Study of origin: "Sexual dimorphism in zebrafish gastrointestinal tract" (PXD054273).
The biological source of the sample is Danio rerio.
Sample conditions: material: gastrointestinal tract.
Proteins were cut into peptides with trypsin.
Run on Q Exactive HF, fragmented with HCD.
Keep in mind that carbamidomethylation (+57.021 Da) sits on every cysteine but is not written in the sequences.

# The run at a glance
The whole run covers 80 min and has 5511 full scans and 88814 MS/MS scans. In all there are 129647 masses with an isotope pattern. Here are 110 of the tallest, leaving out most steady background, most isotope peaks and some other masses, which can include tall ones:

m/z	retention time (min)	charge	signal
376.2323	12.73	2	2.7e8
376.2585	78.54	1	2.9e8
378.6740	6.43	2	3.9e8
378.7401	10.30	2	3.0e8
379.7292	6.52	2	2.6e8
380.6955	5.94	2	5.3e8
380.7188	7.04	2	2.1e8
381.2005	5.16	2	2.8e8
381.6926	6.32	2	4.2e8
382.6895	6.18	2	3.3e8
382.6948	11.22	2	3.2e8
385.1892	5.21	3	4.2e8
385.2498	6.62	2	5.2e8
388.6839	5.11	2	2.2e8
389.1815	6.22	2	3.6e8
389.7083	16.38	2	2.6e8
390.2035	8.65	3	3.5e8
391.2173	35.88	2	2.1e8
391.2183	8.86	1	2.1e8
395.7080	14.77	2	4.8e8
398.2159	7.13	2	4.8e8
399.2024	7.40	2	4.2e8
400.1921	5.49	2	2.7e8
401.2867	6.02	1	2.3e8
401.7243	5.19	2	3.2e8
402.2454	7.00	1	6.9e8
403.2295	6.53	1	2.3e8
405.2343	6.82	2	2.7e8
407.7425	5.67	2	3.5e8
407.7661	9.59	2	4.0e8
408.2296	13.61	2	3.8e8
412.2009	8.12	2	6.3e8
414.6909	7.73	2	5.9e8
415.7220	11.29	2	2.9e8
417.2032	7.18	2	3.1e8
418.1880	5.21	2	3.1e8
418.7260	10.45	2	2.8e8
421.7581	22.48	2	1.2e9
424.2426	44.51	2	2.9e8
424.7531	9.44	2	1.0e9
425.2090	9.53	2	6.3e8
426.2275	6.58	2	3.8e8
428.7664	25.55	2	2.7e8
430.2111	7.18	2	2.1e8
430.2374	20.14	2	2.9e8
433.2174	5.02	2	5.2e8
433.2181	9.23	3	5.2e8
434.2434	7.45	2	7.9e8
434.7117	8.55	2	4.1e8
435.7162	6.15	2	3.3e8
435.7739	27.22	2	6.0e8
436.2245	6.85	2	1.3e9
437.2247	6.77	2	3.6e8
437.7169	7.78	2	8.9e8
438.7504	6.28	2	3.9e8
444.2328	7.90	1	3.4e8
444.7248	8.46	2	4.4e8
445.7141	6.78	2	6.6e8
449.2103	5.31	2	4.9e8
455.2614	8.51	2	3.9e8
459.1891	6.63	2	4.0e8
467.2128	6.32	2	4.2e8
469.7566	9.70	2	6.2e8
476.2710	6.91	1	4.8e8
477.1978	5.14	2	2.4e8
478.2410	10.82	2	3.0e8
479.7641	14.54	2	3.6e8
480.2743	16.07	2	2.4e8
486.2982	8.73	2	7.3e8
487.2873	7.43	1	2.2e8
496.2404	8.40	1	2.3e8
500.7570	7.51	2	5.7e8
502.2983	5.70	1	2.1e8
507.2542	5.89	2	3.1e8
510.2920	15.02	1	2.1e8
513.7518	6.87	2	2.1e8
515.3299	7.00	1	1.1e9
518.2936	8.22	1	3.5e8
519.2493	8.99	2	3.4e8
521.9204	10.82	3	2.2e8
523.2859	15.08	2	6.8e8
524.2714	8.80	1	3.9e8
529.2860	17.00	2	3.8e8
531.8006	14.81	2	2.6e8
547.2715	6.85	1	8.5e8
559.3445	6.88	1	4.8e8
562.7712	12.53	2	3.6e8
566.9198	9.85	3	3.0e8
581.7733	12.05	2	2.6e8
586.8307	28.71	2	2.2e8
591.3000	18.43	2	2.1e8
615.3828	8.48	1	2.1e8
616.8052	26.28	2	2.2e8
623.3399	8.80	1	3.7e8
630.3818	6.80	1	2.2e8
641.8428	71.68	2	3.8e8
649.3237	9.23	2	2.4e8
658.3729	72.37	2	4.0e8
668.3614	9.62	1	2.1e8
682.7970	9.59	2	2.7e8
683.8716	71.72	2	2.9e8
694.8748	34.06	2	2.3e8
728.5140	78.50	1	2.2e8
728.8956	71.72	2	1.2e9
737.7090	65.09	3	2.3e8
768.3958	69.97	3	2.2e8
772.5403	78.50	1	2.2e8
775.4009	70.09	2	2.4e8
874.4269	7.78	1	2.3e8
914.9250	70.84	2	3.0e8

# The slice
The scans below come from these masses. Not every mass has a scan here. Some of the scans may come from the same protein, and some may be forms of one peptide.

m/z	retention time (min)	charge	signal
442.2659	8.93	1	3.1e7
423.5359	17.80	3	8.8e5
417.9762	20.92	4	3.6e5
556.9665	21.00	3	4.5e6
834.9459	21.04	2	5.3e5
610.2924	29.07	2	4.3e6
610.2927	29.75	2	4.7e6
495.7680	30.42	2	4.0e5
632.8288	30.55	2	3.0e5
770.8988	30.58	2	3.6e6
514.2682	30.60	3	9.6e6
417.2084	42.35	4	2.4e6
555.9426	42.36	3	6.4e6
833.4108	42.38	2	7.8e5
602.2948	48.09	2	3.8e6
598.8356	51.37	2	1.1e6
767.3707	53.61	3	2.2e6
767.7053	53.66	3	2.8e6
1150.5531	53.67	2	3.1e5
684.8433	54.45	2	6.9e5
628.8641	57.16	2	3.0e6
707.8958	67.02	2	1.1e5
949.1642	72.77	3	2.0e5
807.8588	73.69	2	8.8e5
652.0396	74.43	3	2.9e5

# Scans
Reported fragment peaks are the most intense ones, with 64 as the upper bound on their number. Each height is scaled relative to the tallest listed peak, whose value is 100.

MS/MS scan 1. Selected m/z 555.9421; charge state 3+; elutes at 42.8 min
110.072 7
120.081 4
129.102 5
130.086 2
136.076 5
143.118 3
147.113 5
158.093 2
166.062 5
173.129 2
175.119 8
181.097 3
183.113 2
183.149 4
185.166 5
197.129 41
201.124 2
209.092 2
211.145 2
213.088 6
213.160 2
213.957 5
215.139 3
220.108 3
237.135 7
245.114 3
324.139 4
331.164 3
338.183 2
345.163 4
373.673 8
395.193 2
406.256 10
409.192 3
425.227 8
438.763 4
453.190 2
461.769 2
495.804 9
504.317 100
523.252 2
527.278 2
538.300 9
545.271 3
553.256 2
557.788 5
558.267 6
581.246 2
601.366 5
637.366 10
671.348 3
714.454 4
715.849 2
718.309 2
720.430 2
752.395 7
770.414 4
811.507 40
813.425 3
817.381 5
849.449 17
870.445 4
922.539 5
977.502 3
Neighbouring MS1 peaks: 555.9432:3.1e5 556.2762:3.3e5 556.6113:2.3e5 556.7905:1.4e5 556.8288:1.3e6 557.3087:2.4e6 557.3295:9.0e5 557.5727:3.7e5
Interpretation: VHWEHGAPDVSLYR (confidence 0.99)
Peak identities:
- 110.072: immonium H
- 136.076: immonium Y
- 158.093: y1-NH3
- 175.119: y1
- 237.135: b2
- 338.183: y2
- 345.163: b5++
- 373.673: b6++
- 409.192: b7++
- 425.227: y7++
- 453.190: internal-HWE
- 538.300: y4
- 557.788: y10++
- 637.366: y5
- 752.395: y6
- 817.381: b7
- 849.449: y7
- 977.502: y9

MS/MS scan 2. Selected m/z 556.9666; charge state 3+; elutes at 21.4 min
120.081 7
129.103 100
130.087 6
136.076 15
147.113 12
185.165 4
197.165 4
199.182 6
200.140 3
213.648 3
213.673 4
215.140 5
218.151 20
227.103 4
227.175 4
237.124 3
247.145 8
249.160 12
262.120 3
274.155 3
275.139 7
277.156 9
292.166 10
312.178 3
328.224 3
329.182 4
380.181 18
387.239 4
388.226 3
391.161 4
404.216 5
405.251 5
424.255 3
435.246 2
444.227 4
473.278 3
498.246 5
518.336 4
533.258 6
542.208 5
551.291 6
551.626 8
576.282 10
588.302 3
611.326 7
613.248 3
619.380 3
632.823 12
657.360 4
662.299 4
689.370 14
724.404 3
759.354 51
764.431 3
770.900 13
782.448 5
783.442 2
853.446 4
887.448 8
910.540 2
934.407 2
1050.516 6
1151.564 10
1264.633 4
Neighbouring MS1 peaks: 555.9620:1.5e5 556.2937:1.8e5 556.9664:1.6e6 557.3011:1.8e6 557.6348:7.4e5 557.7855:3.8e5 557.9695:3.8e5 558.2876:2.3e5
Interpretation: KYIITYKPEEGEAK (confidence 0.99)
Peak identities:
- 129.103: y1-H2O
- 130.087: y1-NH3
- 136.076: immonium Y
- 147.113: y1
- 199.182: internal-II-CO
- 200.140: y2-H2O
- 215.140: internal-IT
- 218.151: y2
- 227.103: internal-PE
- 227.175: internal-II
- 249.160: internal-YI-CO
- 274.155: b2-H2O
- 275.139: b2-NH3
- 277.156: internal-YI
- 292.166: b2
- 328.224: internal-IIT
- 329.182: y3-H2O
- 380.181: y7++
- 387.239: b3-H2O
- 388.226: b3-NH3
- 404.216: y4
- 405.251: b3
- 444.227: y8++
- 518.336: b4
- 533.258: y5
- 542.208: internal-PEEGE
- 551.291: p-NH3+++
- 551.626: p-NH3+++ M+1
- 576.282: y10++
- 613.248: internal-PEEGEA
- 619.380: b5
- 632.823: y11++
- 662.299: y6
- 689.370: y12++
- 759.354: y7
- 764.431: b6-H2O
- 770.900: y13++
- 782.448: b6
- 887.448: y8
- 910.540: b7
- 1050.516: y9
- 1151.564: y10
- 1264.633: y11

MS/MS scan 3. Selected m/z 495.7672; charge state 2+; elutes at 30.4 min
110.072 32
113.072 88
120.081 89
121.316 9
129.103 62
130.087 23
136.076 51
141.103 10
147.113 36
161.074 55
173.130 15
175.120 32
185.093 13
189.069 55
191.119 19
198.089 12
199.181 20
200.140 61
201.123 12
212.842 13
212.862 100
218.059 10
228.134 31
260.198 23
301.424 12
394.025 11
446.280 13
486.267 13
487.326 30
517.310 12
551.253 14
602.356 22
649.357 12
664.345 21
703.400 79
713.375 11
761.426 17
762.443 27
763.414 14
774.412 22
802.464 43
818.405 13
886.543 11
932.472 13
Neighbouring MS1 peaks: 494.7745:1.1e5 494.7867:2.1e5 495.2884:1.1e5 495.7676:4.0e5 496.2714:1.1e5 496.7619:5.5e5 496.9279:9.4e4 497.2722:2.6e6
Interpretation: GMVTDVQLK (confidence 0.99)
Peak identities:
- 129.103: y1-H2O
- 130.087: y1-NH3
- 147.113: y1
- 161.074: a2
- 189.069: b2
- 260.198: y2
- 487.326: y4
- 602.356: y5
- 703.400: y6
- 802.464: y7

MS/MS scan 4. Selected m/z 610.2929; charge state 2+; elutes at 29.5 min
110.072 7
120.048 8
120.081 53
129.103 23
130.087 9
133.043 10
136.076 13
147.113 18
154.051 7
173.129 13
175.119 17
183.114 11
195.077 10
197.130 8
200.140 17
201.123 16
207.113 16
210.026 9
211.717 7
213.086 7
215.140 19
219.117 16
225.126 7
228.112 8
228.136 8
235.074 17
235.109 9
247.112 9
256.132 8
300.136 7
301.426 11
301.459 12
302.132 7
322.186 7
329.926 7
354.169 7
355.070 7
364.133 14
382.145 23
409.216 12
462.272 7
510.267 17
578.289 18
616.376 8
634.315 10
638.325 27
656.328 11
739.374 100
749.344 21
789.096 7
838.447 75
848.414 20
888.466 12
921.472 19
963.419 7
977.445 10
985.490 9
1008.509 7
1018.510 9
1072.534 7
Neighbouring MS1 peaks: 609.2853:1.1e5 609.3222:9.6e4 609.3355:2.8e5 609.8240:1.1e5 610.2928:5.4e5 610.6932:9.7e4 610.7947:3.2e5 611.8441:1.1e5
Interpretation: FSM(+15.99)VTQTSFR (confidence 0.99)
Peak identities:
- 120.081: immonium F
- 173.129: internal-VT-CO
- 175.119: y1
- 183.114: internal-VT-H2O
- 201.123: internal-VT
- 207.113: a2
- 219.117: internal-M(+15.99)V-CO
- 235.074: internal-SM(+15.99)
- 235.109: b2
- 247.112: internal-M(+15.99)V
- 322.186: y2
- 364.133: b3-H2O
- 382.145: b3
- 409.216: y3
- 510.267: y4
- 578.289: p-CH4SO++
- 638.325: y5
- 739.374: y6
- 838.447: y7
- 985.490: y8
- 1008.509: y9-CH4SO

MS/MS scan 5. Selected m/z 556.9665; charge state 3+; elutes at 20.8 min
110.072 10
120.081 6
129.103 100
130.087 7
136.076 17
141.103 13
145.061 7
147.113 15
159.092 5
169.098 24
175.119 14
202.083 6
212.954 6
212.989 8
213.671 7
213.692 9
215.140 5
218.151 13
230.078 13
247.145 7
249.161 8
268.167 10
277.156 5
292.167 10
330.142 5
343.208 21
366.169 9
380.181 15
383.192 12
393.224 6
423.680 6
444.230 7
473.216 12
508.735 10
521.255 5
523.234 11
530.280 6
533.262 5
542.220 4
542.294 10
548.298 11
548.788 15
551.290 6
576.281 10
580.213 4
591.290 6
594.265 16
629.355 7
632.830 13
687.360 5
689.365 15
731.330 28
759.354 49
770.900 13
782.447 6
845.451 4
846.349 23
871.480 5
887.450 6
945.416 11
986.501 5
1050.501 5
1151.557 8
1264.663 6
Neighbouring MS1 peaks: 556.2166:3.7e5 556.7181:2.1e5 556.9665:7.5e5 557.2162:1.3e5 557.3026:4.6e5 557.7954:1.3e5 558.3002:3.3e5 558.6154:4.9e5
Same precursor as scan 2. Recurring here: that scan's y8, y8++, y9, y10, y10++, y11++, y12++ and y13++.
Interpretation: KYIITYKPEEGEAK (confidence 0.99)
Peak identities:
- 129.103: y1-H2O
- 130.087: y1-NH3
- 136.076: immonium Y
- 147.113: y1
- 218.151: y2
- 292.167: b2
- 380.181: y7++
- 444.230: y8++
- 533.262: y5
- 551.290: p-NH3+++
- 576.281: y10++
- 632.830: y11++
- 689.365: y12++
- 759.354: y7
- 770.900: y13++
- 782.447: b6
- 887.450: y8
- 1050.501: y9
- 1151.557: y10
- 1264.663: y11

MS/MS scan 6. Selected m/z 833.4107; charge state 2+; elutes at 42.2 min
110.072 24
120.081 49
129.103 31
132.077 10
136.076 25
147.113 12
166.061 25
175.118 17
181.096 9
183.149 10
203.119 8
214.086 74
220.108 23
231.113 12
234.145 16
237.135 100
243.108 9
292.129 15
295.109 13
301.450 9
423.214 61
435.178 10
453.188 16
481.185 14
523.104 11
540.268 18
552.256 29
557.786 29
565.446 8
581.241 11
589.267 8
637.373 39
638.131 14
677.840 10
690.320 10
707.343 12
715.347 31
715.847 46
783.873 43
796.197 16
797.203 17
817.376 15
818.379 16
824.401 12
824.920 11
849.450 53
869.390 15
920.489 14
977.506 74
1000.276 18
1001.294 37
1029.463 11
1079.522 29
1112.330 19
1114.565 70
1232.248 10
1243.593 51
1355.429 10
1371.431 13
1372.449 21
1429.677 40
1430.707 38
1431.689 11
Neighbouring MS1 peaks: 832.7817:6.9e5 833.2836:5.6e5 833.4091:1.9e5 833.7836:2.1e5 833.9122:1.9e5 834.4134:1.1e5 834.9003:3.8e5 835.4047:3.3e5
Same neutral mass as scan 1, at another charge. The peaks in common include scan 1's b2, b7, y1, y5, y7, y9 and y10++.
Interpretation: VHWEHGAPDVSLYR (confidence 0.99)
Peak identities:
- 110.072: immonium H
- 136.076: immonium Y
- 175.118: y1
- 237.135: b2
- 423.214: b3
- 435.178: internal-HWE-H2O
- 453.188: internal-HWE
- 552.256: b4
- 557.786: y10++
- 637.373: y5
- 715.347: y12++
- 715.847: y12++ M+1
- 783.873: y13++
- 817.376: b7
- 818.379: b7 M+1
- 824.401: p-H2O++
- 849.450: y7
- 920.489: y8
- 977.506: y9
- 1029.463: b9
- 1114.565: y10
- 1243.593: y11
- 1429.677: y12

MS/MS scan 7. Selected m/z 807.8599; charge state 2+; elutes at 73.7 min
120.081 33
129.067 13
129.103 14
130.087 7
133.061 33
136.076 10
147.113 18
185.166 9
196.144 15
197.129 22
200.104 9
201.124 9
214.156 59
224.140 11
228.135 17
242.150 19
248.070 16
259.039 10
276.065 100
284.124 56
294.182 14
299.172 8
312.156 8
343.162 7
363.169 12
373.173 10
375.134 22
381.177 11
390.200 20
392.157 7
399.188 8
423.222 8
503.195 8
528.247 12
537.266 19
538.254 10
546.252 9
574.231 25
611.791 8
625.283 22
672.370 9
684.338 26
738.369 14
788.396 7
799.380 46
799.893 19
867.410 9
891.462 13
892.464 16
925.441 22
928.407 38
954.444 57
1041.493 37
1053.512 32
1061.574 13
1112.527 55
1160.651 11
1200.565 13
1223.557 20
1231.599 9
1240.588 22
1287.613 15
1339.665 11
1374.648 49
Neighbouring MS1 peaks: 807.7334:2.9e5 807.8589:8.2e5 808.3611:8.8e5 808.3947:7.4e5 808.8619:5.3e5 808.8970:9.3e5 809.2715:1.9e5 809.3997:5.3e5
Interpretation: DCVQAIEDFFNEK (confidence 0.99)
Peak identities:
- 120.081: immonium F
- 129.103: y1-H2O
- 130.087: y1-NH3
- 147.113: y1
- 248.070: a2
- 276.065: b2
- 299.172: internal-VQA
- 373.173: y3-NH3
- 375.134: b3
- 390.200: y3
- 503.195: b4
- 537.266: y4
- 574.231: b5
- 611.791: y10-H2O++
- 684.338: y5
- 928.407: y7
- 1041.493: y8
- 1112.527: y9
- 1223.557: y10-NH3
- 1240.588: y10
- 1339.665: y11

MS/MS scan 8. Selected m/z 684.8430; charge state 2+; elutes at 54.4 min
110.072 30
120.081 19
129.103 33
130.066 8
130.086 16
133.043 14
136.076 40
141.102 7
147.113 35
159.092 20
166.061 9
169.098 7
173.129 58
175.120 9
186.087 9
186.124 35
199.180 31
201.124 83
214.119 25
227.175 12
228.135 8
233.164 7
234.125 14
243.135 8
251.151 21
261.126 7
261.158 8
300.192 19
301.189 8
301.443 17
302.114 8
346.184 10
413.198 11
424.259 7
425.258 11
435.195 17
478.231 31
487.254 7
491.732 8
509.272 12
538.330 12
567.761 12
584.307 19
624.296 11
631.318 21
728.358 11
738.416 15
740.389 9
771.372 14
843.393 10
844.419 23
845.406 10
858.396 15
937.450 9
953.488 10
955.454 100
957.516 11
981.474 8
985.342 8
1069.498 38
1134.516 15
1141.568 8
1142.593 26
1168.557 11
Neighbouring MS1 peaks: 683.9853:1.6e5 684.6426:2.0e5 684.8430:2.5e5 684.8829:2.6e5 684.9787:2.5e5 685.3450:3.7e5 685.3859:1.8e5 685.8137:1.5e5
Interpretation: SLVNPSFDSQFK (confidence 0.99)
Peak identities:
- 120.081: immonium F
- 129.103: y1-H2O
- 130.086: y1-NH3
- 147.113: y1
- 173.129: a2
- 186.124: internal-VN-CO
- 201.124: b2
- 214.119: internal-VN
- 300.192: b3
- 424.259: internal-LVNP
- 478.231: y8++
- 509.272: y4
- 624.296: y5
- 728.358: b7-NH3
- 771.372: y6
- 843.393: b8-NH3
- 858.396: y7
- 937.450: y8-H2O
- 955.454: y8
- 1069.498: y9
- 1168.557: y10

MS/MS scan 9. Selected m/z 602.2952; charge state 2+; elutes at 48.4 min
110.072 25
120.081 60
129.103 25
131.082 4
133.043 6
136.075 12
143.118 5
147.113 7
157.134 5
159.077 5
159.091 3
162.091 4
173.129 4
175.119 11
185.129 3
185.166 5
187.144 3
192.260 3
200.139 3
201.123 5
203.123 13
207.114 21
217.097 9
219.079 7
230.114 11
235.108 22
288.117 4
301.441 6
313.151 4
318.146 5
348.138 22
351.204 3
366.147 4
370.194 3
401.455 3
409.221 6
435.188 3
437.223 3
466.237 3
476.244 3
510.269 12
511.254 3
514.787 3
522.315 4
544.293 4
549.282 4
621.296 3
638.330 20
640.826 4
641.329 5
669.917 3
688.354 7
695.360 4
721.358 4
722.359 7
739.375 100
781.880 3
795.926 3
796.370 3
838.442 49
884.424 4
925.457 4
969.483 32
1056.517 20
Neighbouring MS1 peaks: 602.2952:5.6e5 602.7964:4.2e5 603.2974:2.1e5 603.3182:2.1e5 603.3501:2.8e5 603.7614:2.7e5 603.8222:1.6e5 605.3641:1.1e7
Against scan 4, this peptide measures about 16.00 Da lighter. Recurring here: that scan's b2, y1, y3, y4, y5, y6 and y7. Shifted by that mass: that scan's b3 to 366.147, y8 to 969.483.
Interpretation: FSMVTQTSFR (confidence 0.99)
Peak identities:
- 120.081: immonium F
- 173.129: internal-VT-CO
- 175.119: y1
- 201.123: internal-VT
- 207.114: a2
- 217.097: b2-H2O
- 219.079: internal-SM
- 230.114: internal-TQ
- 235.108: b2
- 318.146: internal-SMV
- 348.138: b3-H2O
- 366.147: b3
- 370.194: y6++
- 409.221: y3
- 476.244: y8-H2O++
- 510.269: y4
- 621.296: y5-NH3
- 638.330: y5
- 721.358: y6-H2O
- 739.375: y6
- 838.442: y7
- 969.483: y8
- 1056.517: y9

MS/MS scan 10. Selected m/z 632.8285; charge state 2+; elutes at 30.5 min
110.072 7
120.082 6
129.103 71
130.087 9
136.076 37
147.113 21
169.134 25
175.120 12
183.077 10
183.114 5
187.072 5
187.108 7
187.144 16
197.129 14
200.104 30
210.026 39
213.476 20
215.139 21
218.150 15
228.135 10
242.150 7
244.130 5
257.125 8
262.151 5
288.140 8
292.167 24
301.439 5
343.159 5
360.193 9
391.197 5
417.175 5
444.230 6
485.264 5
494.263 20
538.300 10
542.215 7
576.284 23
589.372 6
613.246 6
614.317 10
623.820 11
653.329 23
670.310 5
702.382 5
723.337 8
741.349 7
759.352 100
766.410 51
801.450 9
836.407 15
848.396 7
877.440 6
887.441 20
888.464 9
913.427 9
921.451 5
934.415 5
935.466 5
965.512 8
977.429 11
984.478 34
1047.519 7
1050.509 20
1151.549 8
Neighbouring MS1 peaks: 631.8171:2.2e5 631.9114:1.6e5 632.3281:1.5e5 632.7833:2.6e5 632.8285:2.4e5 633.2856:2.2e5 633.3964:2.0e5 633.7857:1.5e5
Relative to scan 5, the neutral mass is about 404.24 Da lighter. The peaks in common include scan 5's y1, y2, y7, y8, y8++, y9, y10 and y10++.
Interpretation: ITYKPEEGEAK (confidence 0.90)
Peak identities:
- 129.103: y1-H2O
- 130.087: y1-NH3
- 136.076: immonium Y
- 147.113: y1
- 187.144: a2
- 197.129: b2-H2O
- 215.139: b2
- 218.150: y2
- 360.193: b3-H2O
- 444.230: y8++
- 576.284: y10++
- 613.246: internal-PEEGEA
- 623.820: p-H2O++
- 741.349: y7-H2O
- 759.352: y7
- 887.441: y8
- 1050.509: y9
- 1151.549: y10

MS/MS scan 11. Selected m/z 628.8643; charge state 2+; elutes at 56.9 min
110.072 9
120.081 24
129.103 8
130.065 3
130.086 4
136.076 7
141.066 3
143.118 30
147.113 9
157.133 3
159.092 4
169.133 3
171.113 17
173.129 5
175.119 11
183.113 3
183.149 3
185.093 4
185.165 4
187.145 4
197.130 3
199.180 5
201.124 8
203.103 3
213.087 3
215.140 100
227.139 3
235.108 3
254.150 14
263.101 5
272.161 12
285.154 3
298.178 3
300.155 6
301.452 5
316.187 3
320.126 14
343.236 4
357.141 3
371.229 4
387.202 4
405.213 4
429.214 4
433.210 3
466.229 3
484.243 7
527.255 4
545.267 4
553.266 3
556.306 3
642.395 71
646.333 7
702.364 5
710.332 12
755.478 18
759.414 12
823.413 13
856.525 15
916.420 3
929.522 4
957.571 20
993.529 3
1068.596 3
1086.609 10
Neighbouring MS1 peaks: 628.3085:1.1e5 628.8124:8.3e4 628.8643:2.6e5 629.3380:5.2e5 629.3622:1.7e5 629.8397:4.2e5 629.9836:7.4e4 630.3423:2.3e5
Interpretation: GIETTLPLSAVR (confidence 0.99)
Peak identities:
- 143.118: a2
- 171.113: b2
- 175.119: y1
- 272.161: a3
- 298.178: internal-PLS
- 300.155: b3
- 316.187: internal-TTL
- 371.229: internal-LSAV
- 484.243: b5-H2O
- 642.395: y6
- 755.478: y7
- 856.525: y8
- 957.571: y9
- 1068.596: y10-H2O
- 1086.609: y10

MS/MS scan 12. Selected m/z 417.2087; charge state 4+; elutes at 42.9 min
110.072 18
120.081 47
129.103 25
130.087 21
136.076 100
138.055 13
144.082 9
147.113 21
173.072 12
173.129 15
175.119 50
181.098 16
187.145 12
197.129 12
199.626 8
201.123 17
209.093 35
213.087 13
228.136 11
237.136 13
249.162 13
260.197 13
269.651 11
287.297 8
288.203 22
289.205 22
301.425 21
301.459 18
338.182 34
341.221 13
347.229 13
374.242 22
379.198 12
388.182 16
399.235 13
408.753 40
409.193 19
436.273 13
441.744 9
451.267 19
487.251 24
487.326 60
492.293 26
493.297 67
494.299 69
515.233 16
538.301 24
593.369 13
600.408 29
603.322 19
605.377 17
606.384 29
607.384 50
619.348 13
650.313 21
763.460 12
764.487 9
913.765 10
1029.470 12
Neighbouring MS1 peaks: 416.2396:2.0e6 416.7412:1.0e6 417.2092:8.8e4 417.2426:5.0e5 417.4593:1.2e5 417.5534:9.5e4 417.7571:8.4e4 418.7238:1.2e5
The same neutral mass as scan 6, in a different charge state. Shared peaks include scan 6's b2, b9 and y1.
Interpretation: VHWEHGAPDVSLYR (confidence 0.99)
Peak identities:
- 110.072: immonium H
- 136.076: immonium Y
- 175.119: y1
- 237.136: b2
- 269.651: y4++
- 338.182: y2
- 409.193: b7++
- 451.267: y3
- 515.233: b9++
- 538.301: y4
- 619.348: y5-H2O
- 1029.470: b9
Apparently also in the isolation window: KSDGVYIINLK/3 at m/z 417.24, with y1 147.113, y2 260.197, y3 374.242, b4 388.182, b5 487.251, y4 487.326, y5 600.408, b6 650.313

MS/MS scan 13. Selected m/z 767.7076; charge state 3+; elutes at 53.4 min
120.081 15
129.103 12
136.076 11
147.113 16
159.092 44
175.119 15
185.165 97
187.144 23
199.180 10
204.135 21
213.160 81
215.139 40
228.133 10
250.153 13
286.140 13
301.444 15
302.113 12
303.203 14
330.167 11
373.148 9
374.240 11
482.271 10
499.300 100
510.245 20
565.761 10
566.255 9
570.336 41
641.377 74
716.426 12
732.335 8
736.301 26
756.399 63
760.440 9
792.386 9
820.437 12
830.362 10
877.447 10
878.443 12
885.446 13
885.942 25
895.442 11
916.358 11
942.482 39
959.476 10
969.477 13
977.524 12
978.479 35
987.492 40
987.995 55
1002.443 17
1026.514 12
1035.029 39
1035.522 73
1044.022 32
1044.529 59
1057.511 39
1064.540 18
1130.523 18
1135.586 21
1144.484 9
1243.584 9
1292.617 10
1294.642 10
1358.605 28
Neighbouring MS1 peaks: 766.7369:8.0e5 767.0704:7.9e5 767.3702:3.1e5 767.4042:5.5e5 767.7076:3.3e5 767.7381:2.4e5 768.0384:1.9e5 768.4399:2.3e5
Interpretation: ITDVTHSTM(+15.99)QLDWDAAPGAVR at M+1 (confidence 0.98)
Peak identities:
- 159.092: immonium W
- 175.119: y1
- 187.144: a2
- 215.139: b2
- 228.133: internal-GAV
- 250.153: y5++
- 330.167: b3
- 373.148: internal-WDA
- 482.271: y5-NH3
- 499.300: y5
- 565.761: b10++
- 570.336: y6
- 641.377: y7
- 756.399: y8
- 830.362: b14++
- 942.482: y9
- 1057.511: y10
- 1130.523: b10
- 1243.584: b11

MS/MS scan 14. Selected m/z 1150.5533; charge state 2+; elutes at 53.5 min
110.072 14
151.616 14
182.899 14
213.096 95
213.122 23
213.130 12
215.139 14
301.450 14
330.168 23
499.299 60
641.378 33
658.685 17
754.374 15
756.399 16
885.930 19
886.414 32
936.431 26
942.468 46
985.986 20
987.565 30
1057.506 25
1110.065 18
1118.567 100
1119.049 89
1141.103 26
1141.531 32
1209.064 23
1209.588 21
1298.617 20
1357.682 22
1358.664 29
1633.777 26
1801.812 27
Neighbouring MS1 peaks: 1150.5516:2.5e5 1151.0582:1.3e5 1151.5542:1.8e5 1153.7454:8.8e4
Interpretation: ITDVTHSTM(+15.99)QLDWDAAPGAVR (confidence 0.99)
Peak identities:
- 110.072: immonium H
- 215.139: b2
- 330.168: b3
- 499.299: y5
- 641.378: y7
- 754.374: b7
- 756.399: y8
- 885.930: y16++
- 936.431: y17++
- 942.468: y9
- 985.986: y18++
- 1057.506: y10
- 1141.531: p-H2O++
- 1633.777: y15
- 1801.812: b16

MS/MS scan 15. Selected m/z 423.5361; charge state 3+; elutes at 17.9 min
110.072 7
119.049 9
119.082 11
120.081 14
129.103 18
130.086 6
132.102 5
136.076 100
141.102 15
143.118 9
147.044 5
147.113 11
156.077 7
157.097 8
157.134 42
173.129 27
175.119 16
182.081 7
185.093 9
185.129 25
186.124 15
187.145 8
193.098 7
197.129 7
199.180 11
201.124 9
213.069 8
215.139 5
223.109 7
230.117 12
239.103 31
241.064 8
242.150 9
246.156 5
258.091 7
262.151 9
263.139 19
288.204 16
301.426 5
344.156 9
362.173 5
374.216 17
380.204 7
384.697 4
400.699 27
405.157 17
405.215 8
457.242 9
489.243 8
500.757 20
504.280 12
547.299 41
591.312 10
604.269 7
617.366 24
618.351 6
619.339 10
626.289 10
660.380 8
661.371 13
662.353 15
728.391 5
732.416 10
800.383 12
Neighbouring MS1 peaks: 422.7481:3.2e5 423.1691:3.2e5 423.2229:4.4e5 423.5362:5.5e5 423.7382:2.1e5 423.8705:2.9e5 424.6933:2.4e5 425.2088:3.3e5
Interpretation: not identified

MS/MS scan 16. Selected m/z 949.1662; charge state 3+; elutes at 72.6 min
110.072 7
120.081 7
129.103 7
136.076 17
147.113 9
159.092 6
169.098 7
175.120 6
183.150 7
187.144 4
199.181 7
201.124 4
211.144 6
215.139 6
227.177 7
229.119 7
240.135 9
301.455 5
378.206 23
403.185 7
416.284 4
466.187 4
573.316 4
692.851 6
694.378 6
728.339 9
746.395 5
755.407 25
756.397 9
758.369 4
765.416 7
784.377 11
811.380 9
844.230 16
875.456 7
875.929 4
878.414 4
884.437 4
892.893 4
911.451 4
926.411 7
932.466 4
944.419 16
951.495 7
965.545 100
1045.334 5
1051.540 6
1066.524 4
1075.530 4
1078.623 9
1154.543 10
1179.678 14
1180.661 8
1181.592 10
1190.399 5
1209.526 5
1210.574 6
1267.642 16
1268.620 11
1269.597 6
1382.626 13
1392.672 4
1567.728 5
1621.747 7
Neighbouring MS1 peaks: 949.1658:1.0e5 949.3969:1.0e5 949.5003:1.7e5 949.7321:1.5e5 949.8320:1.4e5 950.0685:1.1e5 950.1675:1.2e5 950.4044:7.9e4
Interpretation: ALHGDYASEPLIDQGVTLPLPPSGELR (confidence 0.90)
Peak identities:
- 110.072: immonium H
- 136.076: immonium Y
- 175.120: y1
- 183.150: internal-PL-CO
- 187.144: internal-TL-CO
- 199.181: internal-LI-CO
- 201.124: internal-VT
- 211.144: internal-PL
- 215.139: internal-TL
- 227.177: internal-LI
- 229.119: internal-ID
- 378.206: y7++
- 728.339: b7
- 755.407: y7
- 784.377: b15++
- 875.929: b17-NH3++
- 884.437: b17++
- 926.411: b9-H2O
- 932.466: b18-NH3++
- 944.419: b9
- 965.545: y9
- 1078.623: y10
- 1154.543: b11
- 1179.678: y11
- 1267.642: b12
- 1567.728: b15

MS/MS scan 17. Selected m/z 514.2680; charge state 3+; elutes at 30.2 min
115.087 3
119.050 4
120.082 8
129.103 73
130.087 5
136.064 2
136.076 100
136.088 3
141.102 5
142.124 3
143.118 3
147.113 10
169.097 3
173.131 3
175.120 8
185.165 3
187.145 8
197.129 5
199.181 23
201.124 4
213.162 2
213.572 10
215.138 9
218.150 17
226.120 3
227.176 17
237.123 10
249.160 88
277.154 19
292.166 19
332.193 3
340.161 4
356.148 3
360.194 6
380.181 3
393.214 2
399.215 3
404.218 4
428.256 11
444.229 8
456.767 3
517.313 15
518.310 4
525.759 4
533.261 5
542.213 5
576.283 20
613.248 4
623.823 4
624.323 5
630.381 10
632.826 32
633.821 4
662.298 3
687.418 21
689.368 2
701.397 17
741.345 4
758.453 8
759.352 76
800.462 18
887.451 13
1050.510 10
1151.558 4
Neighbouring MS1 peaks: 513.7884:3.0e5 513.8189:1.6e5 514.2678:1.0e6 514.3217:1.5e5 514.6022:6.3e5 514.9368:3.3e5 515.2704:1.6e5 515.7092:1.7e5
Compared with scan 5, the neutral mass is about 128.10 Da lighter. Shared peaks include scan 5's y7++, y8, y8++, y9, y10, y10++, y11++ and y12++.
Interpretation: YIITYKPEEGEAK (confidence 0.99)
Peak identities:
- 129.103: y1-H2O
- 130.087: y1-NH3
- 136.076: immonium Y
- 147.113: y1
- 187.145: internal-IT-CO
- 197.129: internal-IT-H2O
- 199.181: internal-II-CO
- 201.124: y2-NH3
- 215.138: internal-IT
- 218.150: y2
- 227.176: internal-II
- 249.160: a2
- 277.154: b2
- 292.166: internal-YK
- 356.148: internal-PEE
- 380.181: y7++
- 393.214: internal-TYK
- 404.218: y4
- 444.229: y8++
- 525.759: y9++
- 533.261: y5
- 542.213: internal-PEEGE
- 576.283: y10++
- 613.248: internal-PEEGEA
- 623.823: y11-H2O++
- 624.323: y11-H2O++ M+1
- 632.826: y11++
- 662.298: y6
- 689.368: y12++
- 741.345: y7-H2O
- 759.352: y7
- 887.451: y8
- 1050.510: y9
- 1151.558: y10

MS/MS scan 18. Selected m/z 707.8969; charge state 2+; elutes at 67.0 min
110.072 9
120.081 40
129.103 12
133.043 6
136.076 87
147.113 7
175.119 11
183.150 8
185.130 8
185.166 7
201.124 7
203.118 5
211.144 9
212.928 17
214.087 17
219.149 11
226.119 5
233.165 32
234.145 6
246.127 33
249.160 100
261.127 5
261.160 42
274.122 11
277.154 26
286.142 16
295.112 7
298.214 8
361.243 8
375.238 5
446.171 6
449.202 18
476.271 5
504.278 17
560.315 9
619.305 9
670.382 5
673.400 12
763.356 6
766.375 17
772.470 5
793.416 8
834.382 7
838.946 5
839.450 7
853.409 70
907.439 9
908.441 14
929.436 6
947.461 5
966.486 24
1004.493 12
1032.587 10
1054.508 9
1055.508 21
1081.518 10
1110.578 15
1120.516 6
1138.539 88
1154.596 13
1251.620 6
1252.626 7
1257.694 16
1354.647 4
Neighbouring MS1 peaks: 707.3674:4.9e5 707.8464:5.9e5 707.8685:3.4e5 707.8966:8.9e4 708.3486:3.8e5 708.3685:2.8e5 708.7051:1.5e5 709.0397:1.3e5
Interpretation: ALLLGLACNSNLR (confidence 0.90)
Peak identities:
- 133.043: immonium C(cam)
- 175.119: y1
- 185.130: b2
- 298.214: b3
- 763.356: y6
- 834.382: y7
- 947.461: y8
- 1004.493: y9
- 1110.578: b11-NH3
Apparently also in the isolation window: YLGDISFDESIR/2 at m/z 707.84, with b2 277.154, b4 449.202, y4 504.278, y5 619.305, y6 766.375, y7 853.409, y8 966.486, y9 1081.518, y10 1138.539, y11 1251.620

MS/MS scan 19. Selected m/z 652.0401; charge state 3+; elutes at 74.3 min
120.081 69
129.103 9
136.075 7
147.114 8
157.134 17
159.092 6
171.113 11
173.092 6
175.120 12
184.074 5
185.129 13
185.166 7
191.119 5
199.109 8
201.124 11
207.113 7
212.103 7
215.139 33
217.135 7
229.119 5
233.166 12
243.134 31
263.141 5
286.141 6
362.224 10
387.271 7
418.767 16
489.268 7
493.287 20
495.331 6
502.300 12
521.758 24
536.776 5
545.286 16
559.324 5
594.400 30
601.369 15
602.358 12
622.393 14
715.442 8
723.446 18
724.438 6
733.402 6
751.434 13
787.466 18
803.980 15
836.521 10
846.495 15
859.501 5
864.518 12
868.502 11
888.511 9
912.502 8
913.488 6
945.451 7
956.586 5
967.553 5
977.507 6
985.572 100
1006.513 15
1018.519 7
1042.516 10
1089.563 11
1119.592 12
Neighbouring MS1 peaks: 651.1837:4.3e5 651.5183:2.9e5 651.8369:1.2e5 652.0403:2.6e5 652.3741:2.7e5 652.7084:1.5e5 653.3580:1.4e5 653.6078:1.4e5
Interpretation: no reliable match

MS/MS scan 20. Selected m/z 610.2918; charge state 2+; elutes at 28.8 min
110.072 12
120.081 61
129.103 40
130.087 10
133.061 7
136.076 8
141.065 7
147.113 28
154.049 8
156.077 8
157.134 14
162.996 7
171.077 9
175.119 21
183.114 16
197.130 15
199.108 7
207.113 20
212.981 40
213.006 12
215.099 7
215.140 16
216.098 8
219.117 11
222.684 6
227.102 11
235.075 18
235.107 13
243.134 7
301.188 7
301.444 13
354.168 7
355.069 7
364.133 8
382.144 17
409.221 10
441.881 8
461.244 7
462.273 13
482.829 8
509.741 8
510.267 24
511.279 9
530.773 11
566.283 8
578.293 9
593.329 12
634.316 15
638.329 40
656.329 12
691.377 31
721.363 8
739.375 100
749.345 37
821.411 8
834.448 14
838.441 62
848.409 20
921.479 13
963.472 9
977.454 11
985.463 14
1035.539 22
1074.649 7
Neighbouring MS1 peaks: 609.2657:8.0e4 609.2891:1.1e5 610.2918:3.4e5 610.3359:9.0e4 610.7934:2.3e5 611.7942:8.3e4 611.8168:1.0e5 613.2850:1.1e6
Same precursor as scan 4. The peaks in common include scan 4's b2, b3, y1, y3, y4, y5, y6 and y7.
Interpretation: FSM(+15.99)VTQTSFR (confidence 0.99)
Peak identities:
- 120.081: immonium F
- 175.119: y1
- 207.113: a2
- 235.107: b2
- 364.133: b3-H2O
- 382.144: b3
- 409.221: y3
- 510.267: y4
- 578.293: p-CH4SO++
- 638.329: y5
- 721.363: y6-H2O
- 739.375: y6
- 821.411: y7-NH3
- 838.441: y7
- 921.479: y8-CH4SO
- 985.463: y8

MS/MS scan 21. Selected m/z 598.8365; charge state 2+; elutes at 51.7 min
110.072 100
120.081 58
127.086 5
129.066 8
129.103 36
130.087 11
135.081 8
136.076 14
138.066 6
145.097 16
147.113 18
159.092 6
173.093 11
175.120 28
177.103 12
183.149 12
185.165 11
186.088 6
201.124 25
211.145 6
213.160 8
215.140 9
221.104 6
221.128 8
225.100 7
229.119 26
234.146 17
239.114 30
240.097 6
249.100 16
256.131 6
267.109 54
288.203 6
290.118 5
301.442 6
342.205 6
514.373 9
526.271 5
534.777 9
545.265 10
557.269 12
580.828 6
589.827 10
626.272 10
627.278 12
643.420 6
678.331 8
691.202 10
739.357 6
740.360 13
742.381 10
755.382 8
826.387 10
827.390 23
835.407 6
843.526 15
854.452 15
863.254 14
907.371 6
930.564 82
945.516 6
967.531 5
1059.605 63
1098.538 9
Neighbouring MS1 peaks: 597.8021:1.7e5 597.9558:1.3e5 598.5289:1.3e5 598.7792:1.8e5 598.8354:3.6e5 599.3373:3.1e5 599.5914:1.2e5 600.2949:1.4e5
Interpretation: HESSLEILLR (confidence 0.99)
Peak identities:
- 110.072: immonium H
- 175.120: y1
- 201.124: internal-SL
- 239.114: a2
- 249.100: b2-H2O
- 267.109: b2
- 288.203: y2
- 514.373: y4
- 589.827: p-H2O++
- 643.420: y5
- 843.526: y7
- 930.564: y8
- 1059.605: y9

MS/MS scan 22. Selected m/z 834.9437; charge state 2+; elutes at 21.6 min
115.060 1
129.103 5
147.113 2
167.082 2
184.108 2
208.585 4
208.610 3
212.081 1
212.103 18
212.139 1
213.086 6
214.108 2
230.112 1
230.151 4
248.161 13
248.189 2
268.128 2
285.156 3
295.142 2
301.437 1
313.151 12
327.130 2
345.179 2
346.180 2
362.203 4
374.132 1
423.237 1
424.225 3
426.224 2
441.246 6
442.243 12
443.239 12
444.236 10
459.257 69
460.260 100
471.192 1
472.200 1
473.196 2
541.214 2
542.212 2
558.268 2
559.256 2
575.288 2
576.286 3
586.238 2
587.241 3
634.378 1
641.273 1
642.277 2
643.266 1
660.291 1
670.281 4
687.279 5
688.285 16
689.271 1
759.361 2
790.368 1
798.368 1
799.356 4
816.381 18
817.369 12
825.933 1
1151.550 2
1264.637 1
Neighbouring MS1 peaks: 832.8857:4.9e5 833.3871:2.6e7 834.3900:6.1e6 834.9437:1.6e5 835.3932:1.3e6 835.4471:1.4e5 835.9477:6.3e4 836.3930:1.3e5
Same neutral mass as scan 5, at another charge. Shared peaks include that scan's y1, y7, y10, y10++ and y11.
Interpretation: KYIITYKPEEGEAK (confidence 0.90)
Peak identities:
- 129.103: y1-H2O
- 147.113: y1
- 576.286: y10++
- 759.361: y7
- 825.933: p-H2O++
- 1151.550: y10
- 1264.637: y11

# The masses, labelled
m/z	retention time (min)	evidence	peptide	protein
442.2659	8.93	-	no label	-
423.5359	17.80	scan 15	no label	-
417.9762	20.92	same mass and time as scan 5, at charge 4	KYIITYKPEEGEAK	col12a1a
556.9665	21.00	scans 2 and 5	KYIITYKPEEGEAK	col12a1a
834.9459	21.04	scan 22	KYIITYKPEEGEAK	col12a1a
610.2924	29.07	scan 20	FSM(+15.99)VTQTSFR	col12a1a
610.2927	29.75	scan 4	FSM(+15.99)VTQTSFR	col12a1a
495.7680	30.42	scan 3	GMVTDVQLK	col12a1a
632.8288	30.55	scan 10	ITYKPEEGEAK	col12a1a
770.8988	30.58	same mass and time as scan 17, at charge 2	YIITYKPEEGEAK	col12a1a
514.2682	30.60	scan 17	YIITYKPEEGEAK	col12a1a
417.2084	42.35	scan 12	VHWEHGAPDVSLYR	col12a1a
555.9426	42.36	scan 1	VHWEHGAPDVSLYR	col12a1a
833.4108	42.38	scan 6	VHWEHGAPDVSLYR	col12a1a
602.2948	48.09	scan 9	FSMVTQTSFR	col12a1a
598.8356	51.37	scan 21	HESSLEILLR	pdcd6ip
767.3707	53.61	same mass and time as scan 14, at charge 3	ITDVTHSTM(+15.99)QLDWDAAPGAVR	col12a1a
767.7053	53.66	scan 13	ITDVTHSTM(+15.99)QLDWDAAPGAVR at M+1	col12a1a
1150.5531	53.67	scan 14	ITDVTHSTM(+15.99)QLDWDAAPGAVR	col12a1a
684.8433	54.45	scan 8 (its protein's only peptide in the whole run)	SLVNPSFDSQFK	sacs2 (rests on one peptide)
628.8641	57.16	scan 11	GIETTLPLSAVR	col12a1a
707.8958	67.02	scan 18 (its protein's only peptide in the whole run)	ALLLGLACNSNLR	carmil1 (rests on one peptide)
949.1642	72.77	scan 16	ALHGDYASEPLIDQGVTLPLPPSGELR	col12a1a
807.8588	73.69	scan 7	DCVQAIEDFFNEK	tspan2a
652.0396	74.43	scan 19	no label	-

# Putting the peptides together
- Scans 1, 2, 3, 4, 5, 6, 9, 10, 11, 12, 13, 14, 16, 17, 20 and 22: 9 peptides of Collagen alpha-1(XII) chain (col12a1a, A0AB32TBL0). These scans cover residues 1467-1478, 1525-1533, 1547-1608 and 1663-1686 of its 3113 residues.